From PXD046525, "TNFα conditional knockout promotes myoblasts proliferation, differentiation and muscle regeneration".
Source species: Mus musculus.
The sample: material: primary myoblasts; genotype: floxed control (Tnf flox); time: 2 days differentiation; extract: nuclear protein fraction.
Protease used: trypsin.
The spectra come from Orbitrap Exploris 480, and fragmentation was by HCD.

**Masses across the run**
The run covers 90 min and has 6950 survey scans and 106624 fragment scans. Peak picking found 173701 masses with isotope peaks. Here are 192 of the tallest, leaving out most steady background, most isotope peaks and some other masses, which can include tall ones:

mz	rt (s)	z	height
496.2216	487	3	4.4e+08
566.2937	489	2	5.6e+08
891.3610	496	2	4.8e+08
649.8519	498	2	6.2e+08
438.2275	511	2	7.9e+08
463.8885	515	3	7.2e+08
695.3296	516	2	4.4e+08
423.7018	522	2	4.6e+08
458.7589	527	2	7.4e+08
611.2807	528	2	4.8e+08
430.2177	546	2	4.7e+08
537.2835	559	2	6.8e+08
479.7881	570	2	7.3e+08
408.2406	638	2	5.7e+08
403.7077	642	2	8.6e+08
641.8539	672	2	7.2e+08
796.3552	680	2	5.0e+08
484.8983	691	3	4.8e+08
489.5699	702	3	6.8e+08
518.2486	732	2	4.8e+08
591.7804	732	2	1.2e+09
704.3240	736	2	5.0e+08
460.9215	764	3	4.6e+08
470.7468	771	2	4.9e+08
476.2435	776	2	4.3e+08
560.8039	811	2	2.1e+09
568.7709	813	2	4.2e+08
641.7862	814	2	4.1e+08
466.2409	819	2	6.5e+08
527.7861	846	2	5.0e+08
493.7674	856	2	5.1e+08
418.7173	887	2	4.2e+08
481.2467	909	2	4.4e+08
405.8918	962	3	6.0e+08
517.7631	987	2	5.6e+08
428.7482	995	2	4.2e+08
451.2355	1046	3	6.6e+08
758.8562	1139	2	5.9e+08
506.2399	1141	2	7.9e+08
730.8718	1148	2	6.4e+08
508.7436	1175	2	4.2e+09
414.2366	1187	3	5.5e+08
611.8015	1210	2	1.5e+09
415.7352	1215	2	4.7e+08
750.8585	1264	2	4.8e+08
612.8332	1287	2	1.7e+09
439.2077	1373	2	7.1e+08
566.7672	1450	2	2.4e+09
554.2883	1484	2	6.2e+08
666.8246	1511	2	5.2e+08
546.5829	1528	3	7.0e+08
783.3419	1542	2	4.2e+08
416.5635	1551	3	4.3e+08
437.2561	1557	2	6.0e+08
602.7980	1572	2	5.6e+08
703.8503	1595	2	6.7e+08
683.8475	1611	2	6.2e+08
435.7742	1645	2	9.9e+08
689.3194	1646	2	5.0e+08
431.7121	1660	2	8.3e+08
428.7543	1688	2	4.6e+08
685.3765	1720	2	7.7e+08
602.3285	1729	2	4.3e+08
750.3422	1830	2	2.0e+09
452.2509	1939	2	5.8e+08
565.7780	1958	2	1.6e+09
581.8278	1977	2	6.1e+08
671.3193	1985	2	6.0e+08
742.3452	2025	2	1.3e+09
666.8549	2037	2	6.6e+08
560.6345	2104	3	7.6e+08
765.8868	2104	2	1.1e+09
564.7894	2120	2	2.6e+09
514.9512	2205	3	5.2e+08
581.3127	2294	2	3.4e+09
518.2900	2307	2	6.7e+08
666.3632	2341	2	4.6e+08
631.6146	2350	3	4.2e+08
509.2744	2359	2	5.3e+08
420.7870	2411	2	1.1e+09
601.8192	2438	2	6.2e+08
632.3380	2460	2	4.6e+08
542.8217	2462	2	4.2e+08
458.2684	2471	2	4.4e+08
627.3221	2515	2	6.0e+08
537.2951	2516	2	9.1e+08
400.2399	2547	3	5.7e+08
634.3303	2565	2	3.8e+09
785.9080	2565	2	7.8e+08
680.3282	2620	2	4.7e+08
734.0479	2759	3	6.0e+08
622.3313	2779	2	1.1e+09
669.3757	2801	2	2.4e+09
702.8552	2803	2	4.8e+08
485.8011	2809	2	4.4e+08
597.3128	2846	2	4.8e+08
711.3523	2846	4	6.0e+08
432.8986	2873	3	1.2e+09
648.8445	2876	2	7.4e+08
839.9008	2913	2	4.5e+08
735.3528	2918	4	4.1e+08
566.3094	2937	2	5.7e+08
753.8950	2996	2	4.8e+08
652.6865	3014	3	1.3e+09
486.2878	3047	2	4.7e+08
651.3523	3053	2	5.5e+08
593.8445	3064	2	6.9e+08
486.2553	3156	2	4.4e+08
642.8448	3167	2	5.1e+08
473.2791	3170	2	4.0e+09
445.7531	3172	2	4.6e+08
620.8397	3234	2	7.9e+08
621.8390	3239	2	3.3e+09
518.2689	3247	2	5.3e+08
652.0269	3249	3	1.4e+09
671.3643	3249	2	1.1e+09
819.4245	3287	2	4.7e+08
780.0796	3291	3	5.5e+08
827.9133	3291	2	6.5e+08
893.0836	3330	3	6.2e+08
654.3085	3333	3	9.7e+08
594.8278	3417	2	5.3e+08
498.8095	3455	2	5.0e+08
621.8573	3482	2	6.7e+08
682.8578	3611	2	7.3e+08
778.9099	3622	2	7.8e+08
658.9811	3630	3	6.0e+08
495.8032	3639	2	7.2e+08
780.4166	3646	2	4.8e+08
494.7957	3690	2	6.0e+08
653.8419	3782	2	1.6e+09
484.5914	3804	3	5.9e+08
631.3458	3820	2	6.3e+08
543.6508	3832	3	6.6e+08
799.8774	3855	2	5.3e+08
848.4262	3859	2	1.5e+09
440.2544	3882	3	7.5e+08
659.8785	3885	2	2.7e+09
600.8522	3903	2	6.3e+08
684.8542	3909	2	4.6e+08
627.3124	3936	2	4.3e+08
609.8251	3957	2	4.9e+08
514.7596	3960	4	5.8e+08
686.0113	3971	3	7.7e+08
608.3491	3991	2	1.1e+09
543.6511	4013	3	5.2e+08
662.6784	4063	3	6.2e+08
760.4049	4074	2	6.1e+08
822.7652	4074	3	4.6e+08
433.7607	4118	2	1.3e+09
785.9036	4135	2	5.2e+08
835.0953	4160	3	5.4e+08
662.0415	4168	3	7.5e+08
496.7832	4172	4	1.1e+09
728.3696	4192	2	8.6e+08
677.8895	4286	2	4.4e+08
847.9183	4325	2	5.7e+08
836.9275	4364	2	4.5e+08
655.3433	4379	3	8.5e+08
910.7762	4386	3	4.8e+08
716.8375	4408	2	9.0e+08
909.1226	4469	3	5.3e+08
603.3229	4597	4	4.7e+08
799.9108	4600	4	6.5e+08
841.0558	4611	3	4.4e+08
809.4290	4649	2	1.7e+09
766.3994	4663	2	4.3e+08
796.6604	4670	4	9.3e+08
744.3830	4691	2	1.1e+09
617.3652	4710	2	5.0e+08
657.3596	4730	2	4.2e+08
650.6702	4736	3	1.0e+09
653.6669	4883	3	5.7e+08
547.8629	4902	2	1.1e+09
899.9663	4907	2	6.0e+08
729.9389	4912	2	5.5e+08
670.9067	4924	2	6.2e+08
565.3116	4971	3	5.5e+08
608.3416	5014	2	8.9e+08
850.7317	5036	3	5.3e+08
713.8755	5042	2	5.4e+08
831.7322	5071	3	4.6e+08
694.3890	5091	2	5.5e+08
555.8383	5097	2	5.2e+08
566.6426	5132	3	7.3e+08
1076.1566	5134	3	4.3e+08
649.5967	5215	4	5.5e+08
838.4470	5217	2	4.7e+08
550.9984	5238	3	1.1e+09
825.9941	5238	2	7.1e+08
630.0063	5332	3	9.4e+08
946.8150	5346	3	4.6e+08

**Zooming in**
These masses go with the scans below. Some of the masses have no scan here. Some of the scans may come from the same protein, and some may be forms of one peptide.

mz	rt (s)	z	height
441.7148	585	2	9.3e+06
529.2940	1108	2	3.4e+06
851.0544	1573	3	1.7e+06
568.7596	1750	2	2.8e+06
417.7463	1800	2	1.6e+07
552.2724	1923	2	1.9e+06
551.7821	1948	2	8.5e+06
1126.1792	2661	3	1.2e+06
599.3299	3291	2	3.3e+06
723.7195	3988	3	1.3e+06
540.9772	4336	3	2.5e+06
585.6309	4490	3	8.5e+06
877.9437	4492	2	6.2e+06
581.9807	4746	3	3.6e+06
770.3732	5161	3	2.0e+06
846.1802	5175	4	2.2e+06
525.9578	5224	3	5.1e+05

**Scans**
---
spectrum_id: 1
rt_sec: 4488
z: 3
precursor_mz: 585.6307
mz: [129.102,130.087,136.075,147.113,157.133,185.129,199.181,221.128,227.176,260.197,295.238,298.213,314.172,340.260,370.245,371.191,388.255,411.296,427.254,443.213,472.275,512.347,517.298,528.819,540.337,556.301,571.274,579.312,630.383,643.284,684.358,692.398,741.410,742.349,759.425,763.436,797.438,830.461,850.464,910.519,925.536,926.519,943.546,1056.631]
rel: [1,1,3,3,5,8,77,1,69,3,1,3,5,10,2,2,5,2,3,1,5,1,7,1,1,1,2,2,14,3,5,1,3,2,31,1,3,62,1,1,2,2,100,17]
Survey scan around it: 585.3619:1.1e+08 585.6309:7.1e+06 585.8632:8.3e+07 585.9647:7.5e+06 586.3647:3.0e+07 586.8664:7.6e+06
Ion assignments:
y1-18: 129.10
y1-17: 130.09
imm Y: 136.08
y1: 147.11
y5: 579.31
b6: 643.28
y6: 692.40
b7: 742.35
y7: 763.44
y8: 850.46
Putative peptide: HYAGDVVYSAIGFIDK
Match confidence: fairly confident
Could also be: none in contention
Probable co-eluting peptide: ILLAELEQLK, charge 2, m/z 585.36; its peaks: b2 227.18, y2 260.20, b3 340.26, y3 388.26, b4 411.30, y4 517.30, b5 540.34, y5 630.38, y6 759.43, y7 830.46, b8 910.52, y8 943.55, y9 1056.63

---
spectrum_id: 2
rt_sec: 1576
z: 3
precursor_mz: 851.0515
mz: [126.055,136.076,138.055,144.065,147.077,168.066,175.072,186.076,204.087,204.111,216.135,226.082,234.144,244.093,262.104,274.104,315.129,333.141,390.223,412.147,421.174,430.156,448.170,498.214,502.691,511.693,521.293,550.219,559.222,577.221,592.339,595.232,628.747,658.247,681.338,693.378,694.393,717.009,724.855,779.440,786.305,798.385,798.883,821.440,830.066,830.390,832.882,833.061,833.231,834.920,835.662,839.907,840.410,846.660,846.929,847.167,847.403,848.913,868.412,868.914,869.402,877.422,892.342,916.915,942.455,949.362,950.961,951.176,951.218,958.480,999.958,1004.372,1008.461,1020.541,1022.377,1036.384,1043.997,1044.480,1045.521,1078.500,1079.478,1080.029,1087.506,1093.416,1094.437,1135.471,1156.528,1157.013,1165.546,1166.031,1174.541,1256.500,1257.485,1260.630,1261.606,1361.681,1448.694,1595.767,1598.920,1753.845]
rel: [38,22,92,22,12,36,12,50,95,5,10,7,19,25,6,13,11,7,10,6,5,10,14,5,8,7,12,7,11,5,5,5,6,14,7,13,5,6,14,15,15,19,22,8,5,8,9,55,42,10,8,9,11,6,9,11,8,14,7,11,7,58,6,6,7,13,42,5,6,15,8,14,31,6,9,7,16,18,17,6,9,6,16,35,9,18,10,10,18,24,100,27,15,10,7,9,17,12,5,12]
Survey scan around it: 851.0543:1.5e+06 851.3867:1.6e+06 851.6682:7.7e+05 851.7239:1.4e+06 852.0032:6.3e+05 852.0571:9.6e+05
Ion assignments:
ox HexNAc fragment: 138.06
ox HexNAc fragment: 144.07
a2: 147.08
ox HexNAc-2H2O: 168.07
b2: 175.07
ox HexNAc-H2O: 186.08
ox HexNAc: 204.09
y2-18: 216.14
y2: 234.14
b3-18: 244.09
b3: 262.10
internal SAD: 274.10
b4-18: 315.13
b4: 333.14
internal SADF: 421.17
b5-18: 430.16
b5: 448.17
y5: 521.29
b6-18: 577.22
y6: 592.34
b6: 595.23
y13(2+): 681.34
y7: 693.38
y14(2+): 724.86
y15(2+): 798.39
y15(2+) iso1: 798.88
y8: 821.44
y16-18(2+): 839.91
y16-17(2+): 840.41
y16(2+): 848.91
y17-18(2+): 868.41
y17-17(2+): 868.91
y17(2+): 877.42
y18-17(2+): 942.46
y18(2+): 950.96
y9: 958.48
y19-17(2+): 999.96
y19(2+): 1008.46
y20(2+): 1044.00
y10: 1045.52
y21-18(2+): 1078.50
y21(2+): 1087.51
Y0(2+): 1174.54
y12: 1260.63
y13: 1361.68
y14: 1448.69
y15: 1595.77
y17: 1753.85
Putative peptide: SSSADFGTFSTSQSHQTASTVSK, carrying O-linked sugar of composition HexNAc1 (+203.079 Da) at an undetermined site
Match confidence: fairly confident
Could also be: none in contention

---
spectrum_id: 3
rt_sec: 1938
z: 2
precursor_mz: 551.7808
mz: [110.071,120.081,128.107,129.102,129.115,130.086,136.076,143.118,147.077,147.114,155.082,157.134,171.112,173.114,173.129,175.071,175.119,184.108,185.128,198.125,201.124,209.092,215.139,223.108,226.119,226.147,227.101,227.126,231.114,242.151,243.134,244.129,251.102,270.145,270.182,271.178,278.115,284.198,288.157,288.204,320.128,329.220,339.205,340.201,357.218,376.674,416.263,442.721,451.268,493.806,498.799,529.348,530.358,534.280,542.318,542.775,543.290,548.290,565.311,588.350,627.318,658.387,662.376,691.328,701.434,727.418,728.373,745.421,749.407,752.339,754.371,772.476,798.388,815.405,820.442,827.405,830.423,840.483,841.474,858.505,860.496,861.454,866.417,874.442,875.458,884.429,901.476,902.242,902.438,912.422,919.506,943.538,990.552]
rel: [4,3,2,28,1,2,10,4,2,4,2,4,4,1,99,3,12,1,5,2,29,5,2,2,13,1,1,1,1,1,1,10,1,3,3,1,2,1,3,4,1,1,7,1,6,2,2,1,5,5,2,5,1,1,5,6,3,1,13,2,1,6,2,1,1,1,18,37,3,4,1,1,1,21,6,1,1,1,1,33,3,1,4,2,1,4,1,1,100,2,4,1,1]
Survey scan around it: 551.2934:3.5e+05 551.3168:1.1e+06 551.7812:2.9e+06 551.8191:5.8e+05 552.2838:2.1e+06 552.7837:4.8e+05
Ion assignments:
imm R: 129.12
imm Y: 136.08
internal SS-28: 147.08
a2: 173.13
internal SS: 175.07
y1: 175.12
b2: 201.12
internal SY-28: 223.11
internal SY: 251.10
b3-18: 270.15
y2-17: 271.18
internal YN: 278.12
b3: 288.16
y2: 288.20
y7-18(2+): 442.72
y3: 451.27
prec-18(2+): 542.78
y4: 565.31
y5: 728.37
y6: 815.41
y7-18: 884.43
y7: 902.44
Putative peptide: SLSSYNYIR
Match confidence: confident
Could also be: none in contention

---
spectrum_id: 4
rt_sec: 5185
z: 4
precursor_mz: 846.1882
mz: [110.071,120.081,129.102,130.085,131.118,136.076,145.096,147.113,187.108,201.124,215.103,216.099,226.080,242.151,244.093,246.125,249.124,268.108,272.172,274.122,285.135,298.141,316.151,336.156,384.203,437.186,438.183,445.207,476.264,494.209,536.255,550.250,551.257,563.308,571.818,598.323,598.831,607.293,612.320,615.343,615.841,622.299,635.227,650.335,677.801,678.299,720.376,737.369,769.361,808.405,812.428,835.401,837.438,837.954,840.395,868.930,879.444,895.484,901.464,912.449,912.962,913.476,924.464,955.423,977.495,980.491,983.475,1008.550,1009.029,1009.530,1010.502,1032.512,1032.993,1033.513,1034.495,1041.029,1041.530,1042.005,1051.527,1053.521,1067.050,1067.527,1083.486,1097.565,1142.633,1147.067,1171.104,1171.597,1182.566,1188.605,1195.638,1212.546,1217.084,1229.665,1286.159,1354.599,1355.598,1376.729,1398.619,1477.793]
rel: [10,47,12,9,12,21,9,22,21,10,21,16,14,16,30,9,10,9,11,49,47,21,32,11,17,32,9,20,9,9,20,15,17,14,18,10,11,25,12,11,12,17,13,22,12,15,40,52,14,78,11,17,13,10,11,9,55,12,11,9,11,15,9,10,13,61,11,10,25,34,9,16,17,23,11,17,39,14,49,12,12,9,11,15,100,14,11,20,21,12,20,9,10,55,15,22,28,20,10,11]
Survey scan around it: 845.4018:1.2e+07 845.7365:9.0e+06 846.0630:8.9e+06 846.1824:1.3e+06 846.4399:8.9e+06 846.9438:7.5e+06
Ion assignments:
imm H: 110.07
imm F: 120.08
y1-18: 129.10
y1-17: 130.09
imm Y: 136.08
y1: 147.11
b2: 285.14
b3: 384.20
y11(2+): 598.32
b5: 612.32
b7: 812.43
b8-18: 895.48
b8: 913.48
y18-17(2+): 1032.51
y18(2+): 1041.03
b9: 1041.53
y19(2+): 1097.57
b20(2+): 1171.10
b10-17: 1171.60
b10: 1188.61
y11: 1195.64
Putative peptide: FHVDISLTQFIQEYSHLQPGDHLTDVTLK
Match confidence: fairly confident
Could also be: none in contention

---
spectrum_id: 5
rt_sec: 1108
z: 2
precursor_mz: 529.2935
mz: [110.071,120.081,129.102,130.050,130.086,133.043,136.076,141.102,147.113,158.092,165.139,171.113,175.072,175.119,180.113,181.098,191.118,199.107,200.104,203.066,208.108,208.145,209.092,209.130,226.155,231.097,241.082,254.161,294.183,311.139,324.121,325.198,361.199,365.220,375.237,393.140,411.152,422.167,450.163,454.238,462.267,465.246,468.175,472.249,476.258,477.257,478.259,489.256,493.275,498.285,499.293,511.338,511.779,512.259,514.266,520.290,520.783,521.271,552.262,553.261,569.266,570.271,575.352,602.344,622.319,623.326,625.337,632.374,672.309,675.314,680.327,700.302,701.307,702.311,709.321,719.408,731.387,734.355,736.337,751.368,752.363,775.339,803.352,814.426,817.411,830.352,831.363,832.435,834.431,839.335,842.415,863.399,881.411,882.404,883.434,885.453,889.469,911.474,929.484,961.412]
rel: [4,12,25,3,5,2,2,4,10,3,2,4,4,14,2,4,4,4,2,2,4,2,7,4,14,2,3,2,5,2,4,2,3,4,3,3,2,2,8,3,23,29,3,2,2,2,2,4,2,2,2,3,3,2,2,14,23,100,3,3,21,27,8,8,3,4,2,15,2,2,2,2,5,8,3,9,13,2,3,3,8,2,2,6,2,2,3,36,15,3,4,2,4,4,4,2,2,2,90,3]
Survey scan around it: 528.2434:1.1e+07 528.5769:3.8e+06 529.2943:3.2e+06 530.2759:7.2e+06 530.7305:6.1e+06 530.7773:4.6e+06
Ion assignments:
y1-17: 158.09
y1: 175.12
b2-18: 208.15
b2-17: 209.13
b2: 226.16
y2: 361.20
y7(2+): 465.25
y3: 489.26
prec-18(2+): 520.29
prec-17(2+): 520.78
y4: 602.34
y5: 731.39
y6-18: 814.43
y6: 832.44
y7-18: 911.47
y7: 929.48
Putative peptide: KPTEIQWR
Match confidence: confident
Could also be: none in contention
Probable co-eluting peptide: QPDSGISSIR, charge 2, m/z 530.28; its peaks: y3 375.24, y4 462.27, y5 575.35, y6 632.37, y7 719.41, y8 834.43

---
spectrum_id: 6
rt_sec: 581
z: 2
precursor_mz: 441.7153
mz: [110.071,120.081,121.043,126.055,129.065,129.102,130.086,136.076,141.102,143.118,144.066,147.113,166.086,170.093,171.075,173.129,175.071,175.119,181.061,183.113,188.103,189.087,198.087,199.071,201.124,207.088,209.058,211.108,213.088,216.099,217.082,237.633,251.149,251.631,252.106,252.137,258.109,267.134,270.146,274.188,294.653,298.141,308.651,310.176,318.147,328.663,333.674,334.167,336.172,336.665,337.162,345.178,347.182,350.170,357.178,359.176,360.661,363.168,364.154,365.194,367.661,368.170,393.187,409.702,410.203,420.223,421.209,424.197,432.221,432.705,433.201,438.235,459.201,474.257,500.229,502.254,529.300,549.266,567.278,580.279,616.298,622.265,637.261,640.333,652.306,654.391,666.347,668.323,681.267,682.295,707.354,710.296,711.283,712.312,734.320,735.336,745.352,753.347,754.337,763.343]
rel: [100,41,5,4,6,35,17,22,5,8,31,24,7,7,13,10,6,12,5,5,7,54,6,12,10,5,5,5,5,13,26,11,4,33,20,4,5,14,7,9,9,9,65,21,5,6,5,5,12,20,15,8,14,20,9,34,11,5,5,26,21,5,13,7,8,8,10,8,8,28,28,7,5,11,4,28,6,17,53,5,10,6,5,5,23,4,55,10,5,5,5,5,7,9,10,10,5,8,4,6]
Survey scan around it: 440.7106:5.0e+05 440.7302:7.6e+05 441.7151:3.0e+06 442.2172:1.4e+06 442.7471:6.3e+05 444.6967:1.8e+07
Ion assignments:
y1-18: 129.10
y1-17: 130.09
imm Y: 136.08
y1: 147.11
a2: 189.09
b2-18: 199.07
b2: 217.08
b3-18: 298.14
y2: 310.18
y5(2+): 333.67
internal VEQ: 357.18
y3-18: 420.22
y3-17: 421.21
prec-18(2+): 432.71
prec-17(2+): 433.20
y3: 438.24
y4-18: 549.27
y4: 567.28
y5: 666.35
Putative peptide: DTVEQYK
Match confidence: confident
Could also be: none in contention

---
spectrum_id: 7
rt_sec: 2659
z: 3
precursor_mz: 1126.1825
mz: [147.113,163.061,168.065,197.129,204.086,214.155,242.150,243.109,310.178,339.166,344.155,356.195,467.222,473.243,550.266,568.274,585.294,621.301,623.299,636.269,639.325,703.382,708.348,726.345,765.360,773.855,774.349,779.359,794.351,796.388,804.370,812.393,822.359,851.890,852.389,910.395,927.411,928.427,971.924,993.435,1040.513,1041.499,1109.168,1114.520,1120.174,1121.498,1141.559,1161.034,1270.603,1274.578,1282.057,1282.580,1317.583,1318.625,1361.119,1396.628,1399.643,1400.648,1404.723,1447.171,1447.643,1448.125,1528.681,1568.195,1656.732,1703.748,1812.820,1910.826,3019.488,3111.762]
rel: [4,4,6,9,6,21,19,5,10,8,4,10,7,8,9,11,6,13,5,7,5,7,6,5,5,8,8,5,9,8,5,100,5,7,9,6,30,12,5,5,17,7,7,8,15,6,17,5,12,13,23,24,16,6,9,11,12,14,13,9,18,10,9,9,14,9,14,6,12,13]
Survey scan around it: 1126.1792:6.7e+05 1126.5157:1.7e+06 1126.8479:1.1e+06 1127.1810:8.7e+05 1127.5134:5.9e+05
Ion assignments:
y1: 147.11
a2: 214.16
b2: 242.15
internal NQ: 243.11
y2: 310.18
b3-17: 339.17
internal NQT: 344.16
b3: 356.20
b4-17: 467.22
y3: 473.24
b5-17: 568.27
b5: 585.29
b12-18(2+): 623.30
b7-17: 726.35
b15-18(2+): 773.86
b15-17(2+): 774.35
b8-18: 796.39
y6: 812.39
b17-18(2+): 851.89
b17-17(2+): 852.39
y7-17: 910.40
y7: 927.41
y8: 1040.51
prec-18(3+): 1120.17
y9: 1141.56
y10: 1270.60
b25-17(2+): 1274.58
y23(2+): 1282.06
y24(2+): 1317.58
y25(2+): 1361.12
y26(2+): 1396.63
y11: 1399.64
y11 iso1: 1400.65
y12: 1528.68
y29(2+): 1568.20
y14: 1656.73
b17-17: 1703.75
y16: 1812.82
y17-17: 1910.83
Putative peptide: QLNQTASAPNHTADN[Deamidated]GVGAEEETLDPNQYYK
Match confidence: leaning
Could also be: QLNQTASAPN[Deamidated]HTADNGVGAEEETLDPNQYYK (doubtful)

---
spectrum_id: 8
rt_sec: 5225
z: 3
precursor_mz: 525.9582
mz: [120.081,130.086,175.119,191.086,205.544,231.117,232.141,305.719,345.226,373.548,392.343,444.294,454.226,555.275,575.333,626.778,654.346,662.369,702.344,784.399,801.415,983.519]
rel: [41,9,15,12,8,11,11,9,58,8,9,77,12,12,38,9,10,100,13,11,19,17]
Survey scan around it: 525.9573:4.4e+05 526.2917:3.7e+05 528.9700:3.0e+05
Ion assignments:
imm F: 120.08
y1: 175.12
internal MV: 231.12
y2: 232.14
y3: 345.23
y4: 444.29
internal PINET: 555.28
y5: 575.33
b6: 654.35
y6: 662.37
internal PINETF: 702.34
b7: 801.42
b9-18: 983.52
Putative peptide: VPINETFISMVIGR
Match confidence: confident
Could also be: none in contention

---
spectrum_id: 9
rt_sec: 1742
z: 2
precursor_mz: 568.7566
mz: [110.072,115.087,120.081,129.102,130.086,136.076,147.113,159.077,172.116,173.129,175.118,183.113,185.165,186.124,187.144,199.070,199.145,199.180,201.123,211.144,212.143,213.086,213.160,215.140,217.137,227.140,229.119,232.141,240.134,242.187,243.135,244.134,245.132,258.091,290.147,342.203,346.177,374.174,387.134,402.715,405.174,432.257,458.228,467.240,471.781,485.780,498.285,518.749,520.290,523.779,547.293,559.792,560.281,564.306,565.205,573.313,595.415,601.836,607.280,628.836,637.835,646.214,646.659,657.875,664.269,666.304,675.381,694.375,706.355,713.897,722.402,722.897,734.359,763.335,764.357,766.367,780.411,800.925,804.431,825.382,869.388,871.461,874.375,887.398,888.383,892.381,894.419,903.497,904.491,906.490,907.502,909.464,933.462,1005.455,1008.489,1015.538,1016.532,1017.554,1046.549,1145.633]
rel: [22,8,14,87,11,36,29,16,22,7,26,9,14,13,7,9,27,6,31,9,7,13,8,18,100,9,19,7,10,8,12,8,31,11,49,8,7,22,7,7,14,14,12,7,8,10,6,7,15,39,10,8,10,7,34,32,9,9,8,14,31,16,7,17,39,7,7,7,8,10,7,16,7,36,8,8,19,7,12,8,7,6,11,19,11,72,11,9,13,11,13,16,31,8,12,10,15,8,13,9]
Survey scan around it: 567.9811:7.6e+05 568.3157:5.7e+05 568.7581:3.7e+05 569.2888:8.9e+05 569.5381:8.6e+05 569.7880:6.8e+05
Ion assignments:
y1: 175.12
a2: 217.14
b2: 245.13
y2: 290.15
internal IEV: 342.20
a3: 346.18
b3: 374.17
y3: 405.17
y4: 565.21
y5: 664.27
y6: 763.34
y7-18: 874.38
y7: 892.38
y8: 1005.46
Putative peptide: MIEVVC[Carbamidomethyl]N[Deamidated]DR
Match confidence: confident
Could also be: none in contention

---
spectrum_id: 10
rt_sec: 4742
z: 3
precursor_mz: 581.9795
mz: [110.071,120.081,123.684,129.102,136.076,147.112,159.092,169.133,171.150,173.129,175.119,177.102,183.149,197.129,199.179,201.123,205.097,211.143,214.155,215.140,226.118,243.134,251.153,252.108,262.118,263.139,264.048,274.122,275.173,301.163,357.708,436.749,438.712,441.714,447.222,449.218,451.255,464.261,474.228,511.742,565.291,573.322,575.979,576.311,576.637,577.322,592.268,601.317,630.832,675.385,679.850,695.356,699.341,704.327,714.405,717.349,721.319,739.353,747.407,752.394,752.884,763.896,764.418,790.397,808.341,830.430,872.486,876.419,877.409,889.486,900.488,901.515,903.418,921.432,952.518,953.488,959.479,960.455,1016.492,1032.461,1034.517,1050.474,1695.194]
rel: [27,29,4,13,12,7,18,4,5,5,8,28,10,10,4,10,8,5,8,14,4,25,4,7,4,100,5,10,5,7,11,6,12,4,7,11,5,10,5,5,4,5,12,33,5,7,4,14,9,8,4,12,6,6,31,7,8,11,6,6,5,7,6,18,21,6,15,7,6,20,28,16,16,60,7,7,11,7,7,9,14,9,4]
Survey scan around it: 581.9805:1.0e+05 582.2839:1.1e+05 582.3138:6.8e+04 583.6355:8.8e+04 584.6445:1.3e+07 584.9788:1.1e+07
Ion assignments:
imm H: 110.07
imm Y: 136.08
y1: 175.12
a2: 214.16
y6(2+): 438.71
y7(2+): 474.23
prec-18(3+): 575.98
prec-17(3+): 576.31
y10(2+): 630.83
y11(2+): 695.36
y5: 739.35
y6: 876.42
Putative peptide: QLLESLLAHYC[Carbamidomethyl]QLR
Match confidence: fairly confident
Could also be: none in contention

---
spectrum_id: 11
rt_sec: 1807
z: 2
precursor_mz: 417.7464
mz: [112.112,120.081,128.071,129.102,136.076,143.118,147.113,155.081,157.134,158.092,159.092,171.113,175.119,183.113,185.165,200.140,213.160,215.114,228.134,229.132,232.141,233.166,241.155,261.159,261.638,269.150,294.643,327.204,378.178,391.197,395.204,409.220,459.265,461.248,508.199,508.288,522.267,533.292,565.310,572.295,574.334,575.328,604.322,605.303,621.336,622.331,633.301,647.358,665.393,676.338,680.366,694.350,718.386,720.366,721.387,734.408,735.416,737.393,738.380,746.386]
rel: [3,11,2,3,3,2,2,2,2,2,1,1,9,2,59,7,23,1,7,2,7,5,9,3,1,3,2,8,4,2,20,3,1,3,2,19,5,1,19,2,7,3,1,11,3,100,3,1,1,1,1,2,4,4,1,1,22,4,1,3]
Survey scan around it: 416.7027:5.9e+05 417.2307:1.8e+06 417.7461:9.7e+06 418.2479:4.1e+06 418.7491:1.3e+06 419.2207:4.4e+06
Ion assignments:
imm Y: 136.08
y1-17: 158.09
y1: 175.12
a2: 185.17
internal LN-28: 200.14
b2: 213.16
y2-17: 215.11
internal LN: 228.13
y2: 232.14
b3: 327.20
y3-17: 378.18
internal NIY: 391.20
y3: 395.20
y4: 508.29
y5-17: 605.30
y5: 622.33
y6-17: 718.39
y6: 735.42
Putative peptide: VLNIYGR
Match confidence: confident
Could also be: none in contention

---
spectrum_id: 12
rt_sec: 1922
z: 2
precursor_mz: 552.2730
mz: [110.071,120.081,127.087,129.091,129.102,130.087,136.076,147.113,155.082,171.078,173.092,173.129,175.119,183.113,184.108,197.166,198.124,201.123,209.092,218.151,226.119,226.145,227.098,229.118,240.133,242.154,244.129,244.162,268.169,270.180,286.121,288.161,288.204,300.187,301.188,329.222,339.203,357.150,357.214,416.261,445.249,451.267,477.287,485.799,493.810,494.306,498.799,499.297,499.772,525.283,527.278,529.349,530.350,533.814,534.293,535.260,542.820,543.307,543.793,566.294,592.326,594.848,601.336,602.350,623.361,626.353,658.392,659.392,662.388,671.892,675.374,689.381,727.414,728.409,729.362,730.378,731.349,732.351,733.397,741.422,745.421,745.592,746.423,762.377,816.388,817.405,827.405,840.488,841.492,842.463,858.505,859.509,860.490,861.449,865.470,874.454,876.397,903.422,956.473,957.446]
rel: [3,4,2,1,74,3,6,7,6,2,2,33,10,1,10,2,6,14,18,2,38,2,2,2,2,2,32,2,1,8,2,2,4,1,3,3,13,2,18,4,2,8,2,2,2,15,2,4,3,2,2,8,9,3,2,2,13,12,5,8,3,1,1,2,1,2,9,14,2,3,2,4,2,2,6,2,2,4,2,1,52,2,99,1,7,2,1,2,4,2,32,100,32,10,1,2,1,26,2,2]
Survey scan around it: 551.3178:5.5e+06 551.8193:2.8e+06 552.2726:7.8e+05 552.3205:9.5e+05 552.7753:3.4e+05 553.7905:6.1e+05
Against scan 3, this peptide measures about 0.98 Da heavier. Shared peaks include scan 3's b2, y1, y2 and y3. Moved by the same mass: that scan's y4 to 566.29, y5 to 729.36, y6 to 816.39, y7 to 903.42.
Ion assignments:
imm Y: 136.08
a2: 173.13
y1: 175.12
b2-18: 183.11
b2: 201.12
y2: 288.20
y3: 451.27
y4: 566.29
y5: 729.36
y6: 816.39
y7: 903.42
Putative peptide: SLSSYN[Deamidated]YIR
Match confidence: fairly confident
Could also be: none in contention

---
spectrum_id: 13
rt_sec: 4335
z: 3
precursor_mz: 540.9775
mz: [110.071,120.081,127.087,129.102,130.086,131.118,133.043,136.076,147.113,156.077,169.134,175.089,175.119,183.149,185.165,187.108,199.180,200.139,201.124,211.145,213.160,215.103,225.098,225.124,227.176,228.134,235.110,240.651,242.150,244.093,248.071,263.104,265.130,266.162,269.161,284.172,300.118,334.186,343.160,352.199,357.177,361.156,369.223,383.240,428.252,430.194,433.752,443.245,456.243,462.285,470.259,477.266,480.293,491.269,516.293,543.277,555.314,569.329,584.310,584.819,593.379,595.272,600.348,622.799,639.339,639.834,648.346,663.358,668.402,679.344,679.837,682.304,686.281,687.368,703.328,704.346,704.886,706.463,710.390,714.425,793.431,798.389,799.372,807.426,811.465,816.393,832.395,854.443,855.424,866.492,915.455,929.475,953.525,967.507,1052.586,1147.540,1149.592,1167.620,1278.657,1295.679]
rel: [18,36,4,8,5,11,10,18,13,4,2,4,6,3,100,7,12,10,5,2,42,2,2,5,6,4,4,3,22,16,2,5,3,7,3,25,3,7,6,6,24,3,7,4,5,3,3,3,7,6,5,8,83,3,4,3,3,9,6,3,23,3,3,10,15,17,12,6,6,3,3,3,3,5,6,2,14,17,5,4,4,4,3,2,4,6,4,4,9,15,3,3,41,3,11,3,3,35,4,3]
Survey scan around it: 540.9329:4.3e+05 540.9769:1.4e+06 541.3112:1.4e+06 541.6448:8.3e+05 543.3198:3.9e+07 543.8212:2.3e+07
Ion assignments:
imm H: 110.07
y1-18: 129.10
y1-17: 130.09
imm C(cam): 133.04
y1: 147.11
internal LP-28: 183.15
a2: 185.17
internal VS: 187.11
internal II-28: 199.18
internal LP: 211.15
b2: 213.16
internal DV: 215.10
internal II: 227.18
y4(2+): 240.65
internal IQ: 242.15
internal QD: 244.09
internal SC[Carbamidomethyl]: 248.07
y2-18: 266.16
y2: 284.17
internal PVH: 334.19
internal QDV: 343.16
internal IQD: 357.18
internal SC[Carbamidomethyl]L: 361.16
y3: 383.24
internal QDVS: 430.19
y7(2+): 433.75
internal IQDV: 456.24
y4-18: 462.29
y12(3+): 470.26
y8(2+): 477.27
y4: 480.29
b5: 569.33
y10(2+): 584.31
y5: 593.38
y11-18(2+): 639.34
y11-17(2+): 639.83
y11(2+): 648.35
b6: 668.40
y12(2+): 704.89
y6: 706.46
y7: 866.49
b8: 915.46
y8: 953.53
y9: 1052.59
y10: 1167.62
y11-17: 1278.66
y11: 1295.68
Putative peptide: VIIQDVSC[Carbamidomethyl]LLPVHK
Match confidence: confident
Could also be: none in contention

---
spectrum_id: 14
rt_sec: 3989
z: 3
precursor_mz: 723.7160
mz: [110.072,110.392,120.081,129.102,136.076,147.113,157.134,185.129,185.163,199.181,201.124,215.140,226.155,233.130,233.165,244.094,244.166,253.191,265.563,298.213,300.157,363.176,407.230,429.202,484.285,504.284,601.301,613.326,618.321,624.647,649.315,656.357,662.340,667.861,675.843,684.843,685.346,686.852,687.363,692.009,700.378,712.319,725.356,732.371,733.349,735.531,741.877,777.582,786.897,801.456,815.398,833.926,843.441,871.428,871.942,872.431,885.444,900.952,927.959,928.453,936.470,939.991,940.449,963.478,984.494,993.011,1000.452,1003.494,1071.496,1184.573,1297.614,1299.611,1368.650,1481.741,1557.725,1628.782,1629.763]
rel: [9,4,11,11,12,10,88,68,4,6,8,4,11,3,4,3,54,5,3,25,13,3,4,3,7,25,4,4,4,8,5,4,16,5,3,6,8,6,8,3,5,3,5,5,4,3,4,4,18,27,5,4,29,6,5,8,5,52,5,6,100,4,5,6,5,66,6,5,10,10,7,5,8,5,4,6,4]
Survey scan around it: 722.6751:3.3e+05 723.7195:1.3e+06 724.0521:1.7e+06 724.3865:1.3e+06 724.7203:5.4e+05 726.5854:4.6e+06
Ion assignments:
imm H: 110.07
y1-18: 129.10
imm Y: 136.08
y1: 147.11
a2: 157.13
b2: 185.13
internal SL: 201.12
y2-18: 226.16
y2: 244.17
b3: 298.21
internal LAD: 300.16
y3: 407.23
internal ADIE: 429.20
b5: 484.29
y4: 504.28
y10(2+): 618.32
y16(3+): 624.65
y17(3+): 662.34
b12-18(2+): 675.84
b12(2+): 684.84
b12(2+) iso1: 685.35
y11(2+): 686.85
y6-17: 687.36
y13(2+): 786.90
y7: 801.46
y14(2+): 843.44
y15(2+): 900.95
y16-17(2+): 927.96
y16-17(2+) iso1: 928.45
y16(2+): 936.47
y17-17(2+): 984.49
y17(2+): 993.01
b18-17(2+): 1003.49
Putative peptide: ALLADIEAHYRDPSLPYPK
Match confidence: confident
Could also be: none in contention

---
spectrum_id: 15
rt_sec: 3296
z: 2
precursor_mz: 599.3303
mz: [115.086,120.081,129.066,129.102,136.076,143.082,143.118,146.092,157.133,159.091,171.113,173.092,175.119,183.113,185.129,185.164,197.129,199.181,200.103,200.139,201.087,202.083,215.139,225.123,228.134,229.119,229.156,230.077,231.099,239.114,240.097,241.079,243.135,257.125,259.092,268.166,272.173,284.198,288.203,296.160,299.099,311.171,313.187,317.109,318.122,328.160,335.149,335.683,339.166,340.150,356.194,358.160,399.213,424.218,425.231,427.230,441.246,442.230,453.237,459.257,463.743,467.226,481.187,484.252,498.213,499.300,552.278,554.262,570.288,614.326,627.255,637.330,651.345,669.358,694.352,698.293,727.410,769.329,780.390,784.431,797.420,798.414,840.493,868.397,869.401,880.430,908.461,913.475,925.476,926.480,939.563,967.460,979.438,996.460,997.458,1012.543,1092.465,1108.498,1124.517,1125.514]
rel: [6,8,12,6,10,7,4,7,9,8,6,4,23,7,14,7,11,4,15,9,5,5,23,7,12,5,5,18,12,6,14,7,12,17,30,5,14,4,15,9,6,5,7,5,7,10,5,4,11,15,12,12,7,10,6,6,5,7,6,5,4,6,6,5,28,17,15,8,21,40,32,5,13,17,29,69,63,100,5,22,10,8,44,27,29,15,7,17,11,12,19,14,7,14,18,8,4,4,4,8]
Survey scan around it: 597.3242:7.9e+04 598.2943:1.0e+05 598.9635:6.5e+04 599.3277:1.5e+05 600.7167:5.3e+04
Ion assignments:
y1: 175.12
a2: 231.10
b2-18: 241.08
b2: 259.09
y2: 272.17
b3-18: 340.15
b3: 358.16
b4-18: 453.24
y4: 499.30
y5: 614.33
y6: 727.41
y7: 840.49
b8: 926.48
y8: 939.56
Putative peptide: EEVLLDNIPR
Match confidence: confident
Could also be: none in contention
Probable co-eluting peptide: ELAQQVQQVAAEYC[Carbamidomethyl]R, charge 3, m/z 598.29; its peaks: b2 243.14, y2 335.15, b4 442.23, y3 498.21, b5 570.29, y4 627.26, b6 669.36, y5 698.29, y6 769.33, b7 797.42, y7 868.40, b8 925.48, y8 996.46, y9 1124.52

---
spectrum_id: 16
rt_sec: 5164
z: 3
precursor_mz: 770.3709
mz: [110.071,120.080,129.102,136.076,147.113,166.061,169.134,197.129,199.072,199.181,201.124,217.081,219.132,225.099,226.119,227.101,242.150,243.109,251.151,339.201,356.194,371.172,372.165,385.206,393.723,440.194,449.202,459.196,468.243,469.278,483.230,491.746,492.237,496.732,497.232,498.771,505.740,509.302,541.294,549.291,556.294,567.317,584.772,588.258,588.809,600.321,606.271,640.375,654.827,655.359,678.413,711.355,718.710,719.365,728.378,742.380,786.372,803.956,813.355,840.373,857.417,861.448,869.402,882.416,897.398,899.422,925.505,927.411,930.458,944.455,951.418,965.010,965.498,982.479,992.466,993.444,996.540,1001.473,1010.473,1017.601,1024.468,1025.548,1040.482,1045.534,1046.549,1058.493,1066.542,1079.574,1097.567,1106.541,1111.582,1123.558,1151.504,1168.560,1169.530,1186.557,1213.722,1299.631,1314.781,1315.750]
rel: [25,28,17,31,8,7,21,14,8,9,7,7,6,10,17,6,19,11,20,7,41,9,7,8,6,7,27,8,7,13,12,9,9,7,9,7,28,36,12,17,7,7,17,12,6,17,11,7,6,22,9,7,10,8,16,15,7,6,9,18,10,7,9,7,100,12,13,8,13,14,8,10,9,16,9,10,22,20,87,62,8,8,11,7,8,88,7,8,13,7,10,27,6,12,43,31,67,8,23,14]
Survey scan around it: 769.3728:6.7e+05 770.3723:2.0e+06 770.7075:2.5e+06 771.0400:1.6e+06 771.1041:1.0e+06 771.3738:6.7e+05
Ion assignments:
imm H: 110.07
imm F: 120.08
imm Y: 136.08
internal SE-18: 199.07
y2-18: 201.12
internal SE: 217.08
y2: 219.13
internal HS: 225.10
internal QL: 242.15
internal QGG: 243.11
internal LH: 251.15
y3: 356.19
b3: 372.17
b7-18(2+): 440.19
b7(2+): 449.20
b4: 459.20
y4: 469.28
y9-18(2+): 492.24
b8-18(2+): 496.73
b8-17(2+): 497.23
b8(2+): 505.74
y11-18(2+): 584.77
b5-18: 588.26
y5: 600.32
b5: 606.27
b11(2+): 654.83
y6-17: 711.36
y6: 728.38
y7: 857.42
b7: 897.40
y8-17: 927.41
y8: 944.46
a8: 982.48
b8-18: 992.47
b8-17: 993.44
y9: 1001.47
b8: 1010.47
y10-18: 1040.48
y10: 1058.49
b9-17: 1106.54
b9: 1123.56
y11-18: 1168.56
y11-17: 1169.53
y11: 1186.56
y12: 1299.63
Putative peptide: SFHSFYQLLQGGSEQMLHSL
Match confidence: confident
Could also be: none in contention

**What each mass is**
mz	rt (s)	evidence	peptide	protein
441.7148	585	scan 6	DTVEQYK	Myo1d
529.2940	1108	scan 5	KPTEIQWR	Mrpl24
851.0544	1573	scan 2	SSSADFGTFSTSQSHQTASTVSK + O-linked sugar of composition HexNAc1 (+203.079 Da) (site open)	Agfg1
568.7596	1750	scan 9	MIEVVC[Carbamidomethyl]N[Deamidated]DR	Ubl5
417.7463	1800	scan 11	VLNIYGR	Myo1d
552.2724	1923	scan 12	SLSSYN[Deamidated]YIR	Myo1d
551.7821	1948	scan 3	SLSSYNYIR	Myo1d
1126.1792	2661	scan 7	QLNQTASAPNHTADN[Deamidated]GVGAEEETLDPNQYYK (site uncertain)	Kars1
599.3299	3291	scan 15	EEVLLDNIPR	Washc5
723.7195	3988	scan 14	ALLADIEAHYRDPSLPYPK	Washc5
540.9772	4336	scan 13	VIIQDVSC[Carbamidomethyl]LLPVHK	Wdr59 (or a close relative)
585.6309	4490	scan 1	HYAGDVVYSAIGFIDK	Myo1d
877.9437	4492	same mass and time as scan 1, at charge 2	HYAGDVVYSAIGFIDK	Myo1d
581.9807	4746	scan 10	QLLESLLAHYC[Carbamidomethyl]QLR	Wdr59 (or a close relative)
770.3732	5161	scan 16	SFHSFYQLLQGGSEQMLHSL	Myo1d
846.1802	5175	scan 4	FHVDISLTQFIQEYSHLQPGDHLTDVTLK	Kars1
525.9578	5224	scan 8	VPINETFISMVIGR	Washc5

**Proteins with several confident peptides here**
- Scans 1, 3, 6, 11, 12 and 16: 5 peptides of Unconventional myosin-Id (Myo1d, Q5SYD0). These scans cover residues 54-67, 200-219, 224-232 and 507-522 of its 1006 residues.
- Scans 4 and 7: 2 peptides of Lysine--tRNA ligase (Kars1, Q99MN1). These scans cover residues 46-76 and 97-125 of its 595 residues.
- Scans 8, 14 and 15: 3 peptides of WASH complex subunit 5 (Washc5, Q8C2E7). These scans cover residues 215-228, 352-361 and 986-1004 of its 1159 residues.
- Scans 10 and 13: 2 peptides of Isoform 2 of GATOR2 complex protein WDR59 (Wdr59, Q8C0M0-2). These scans cover residues 647-660 and 727-740 of its 974 residues. Each could also come from a close relative.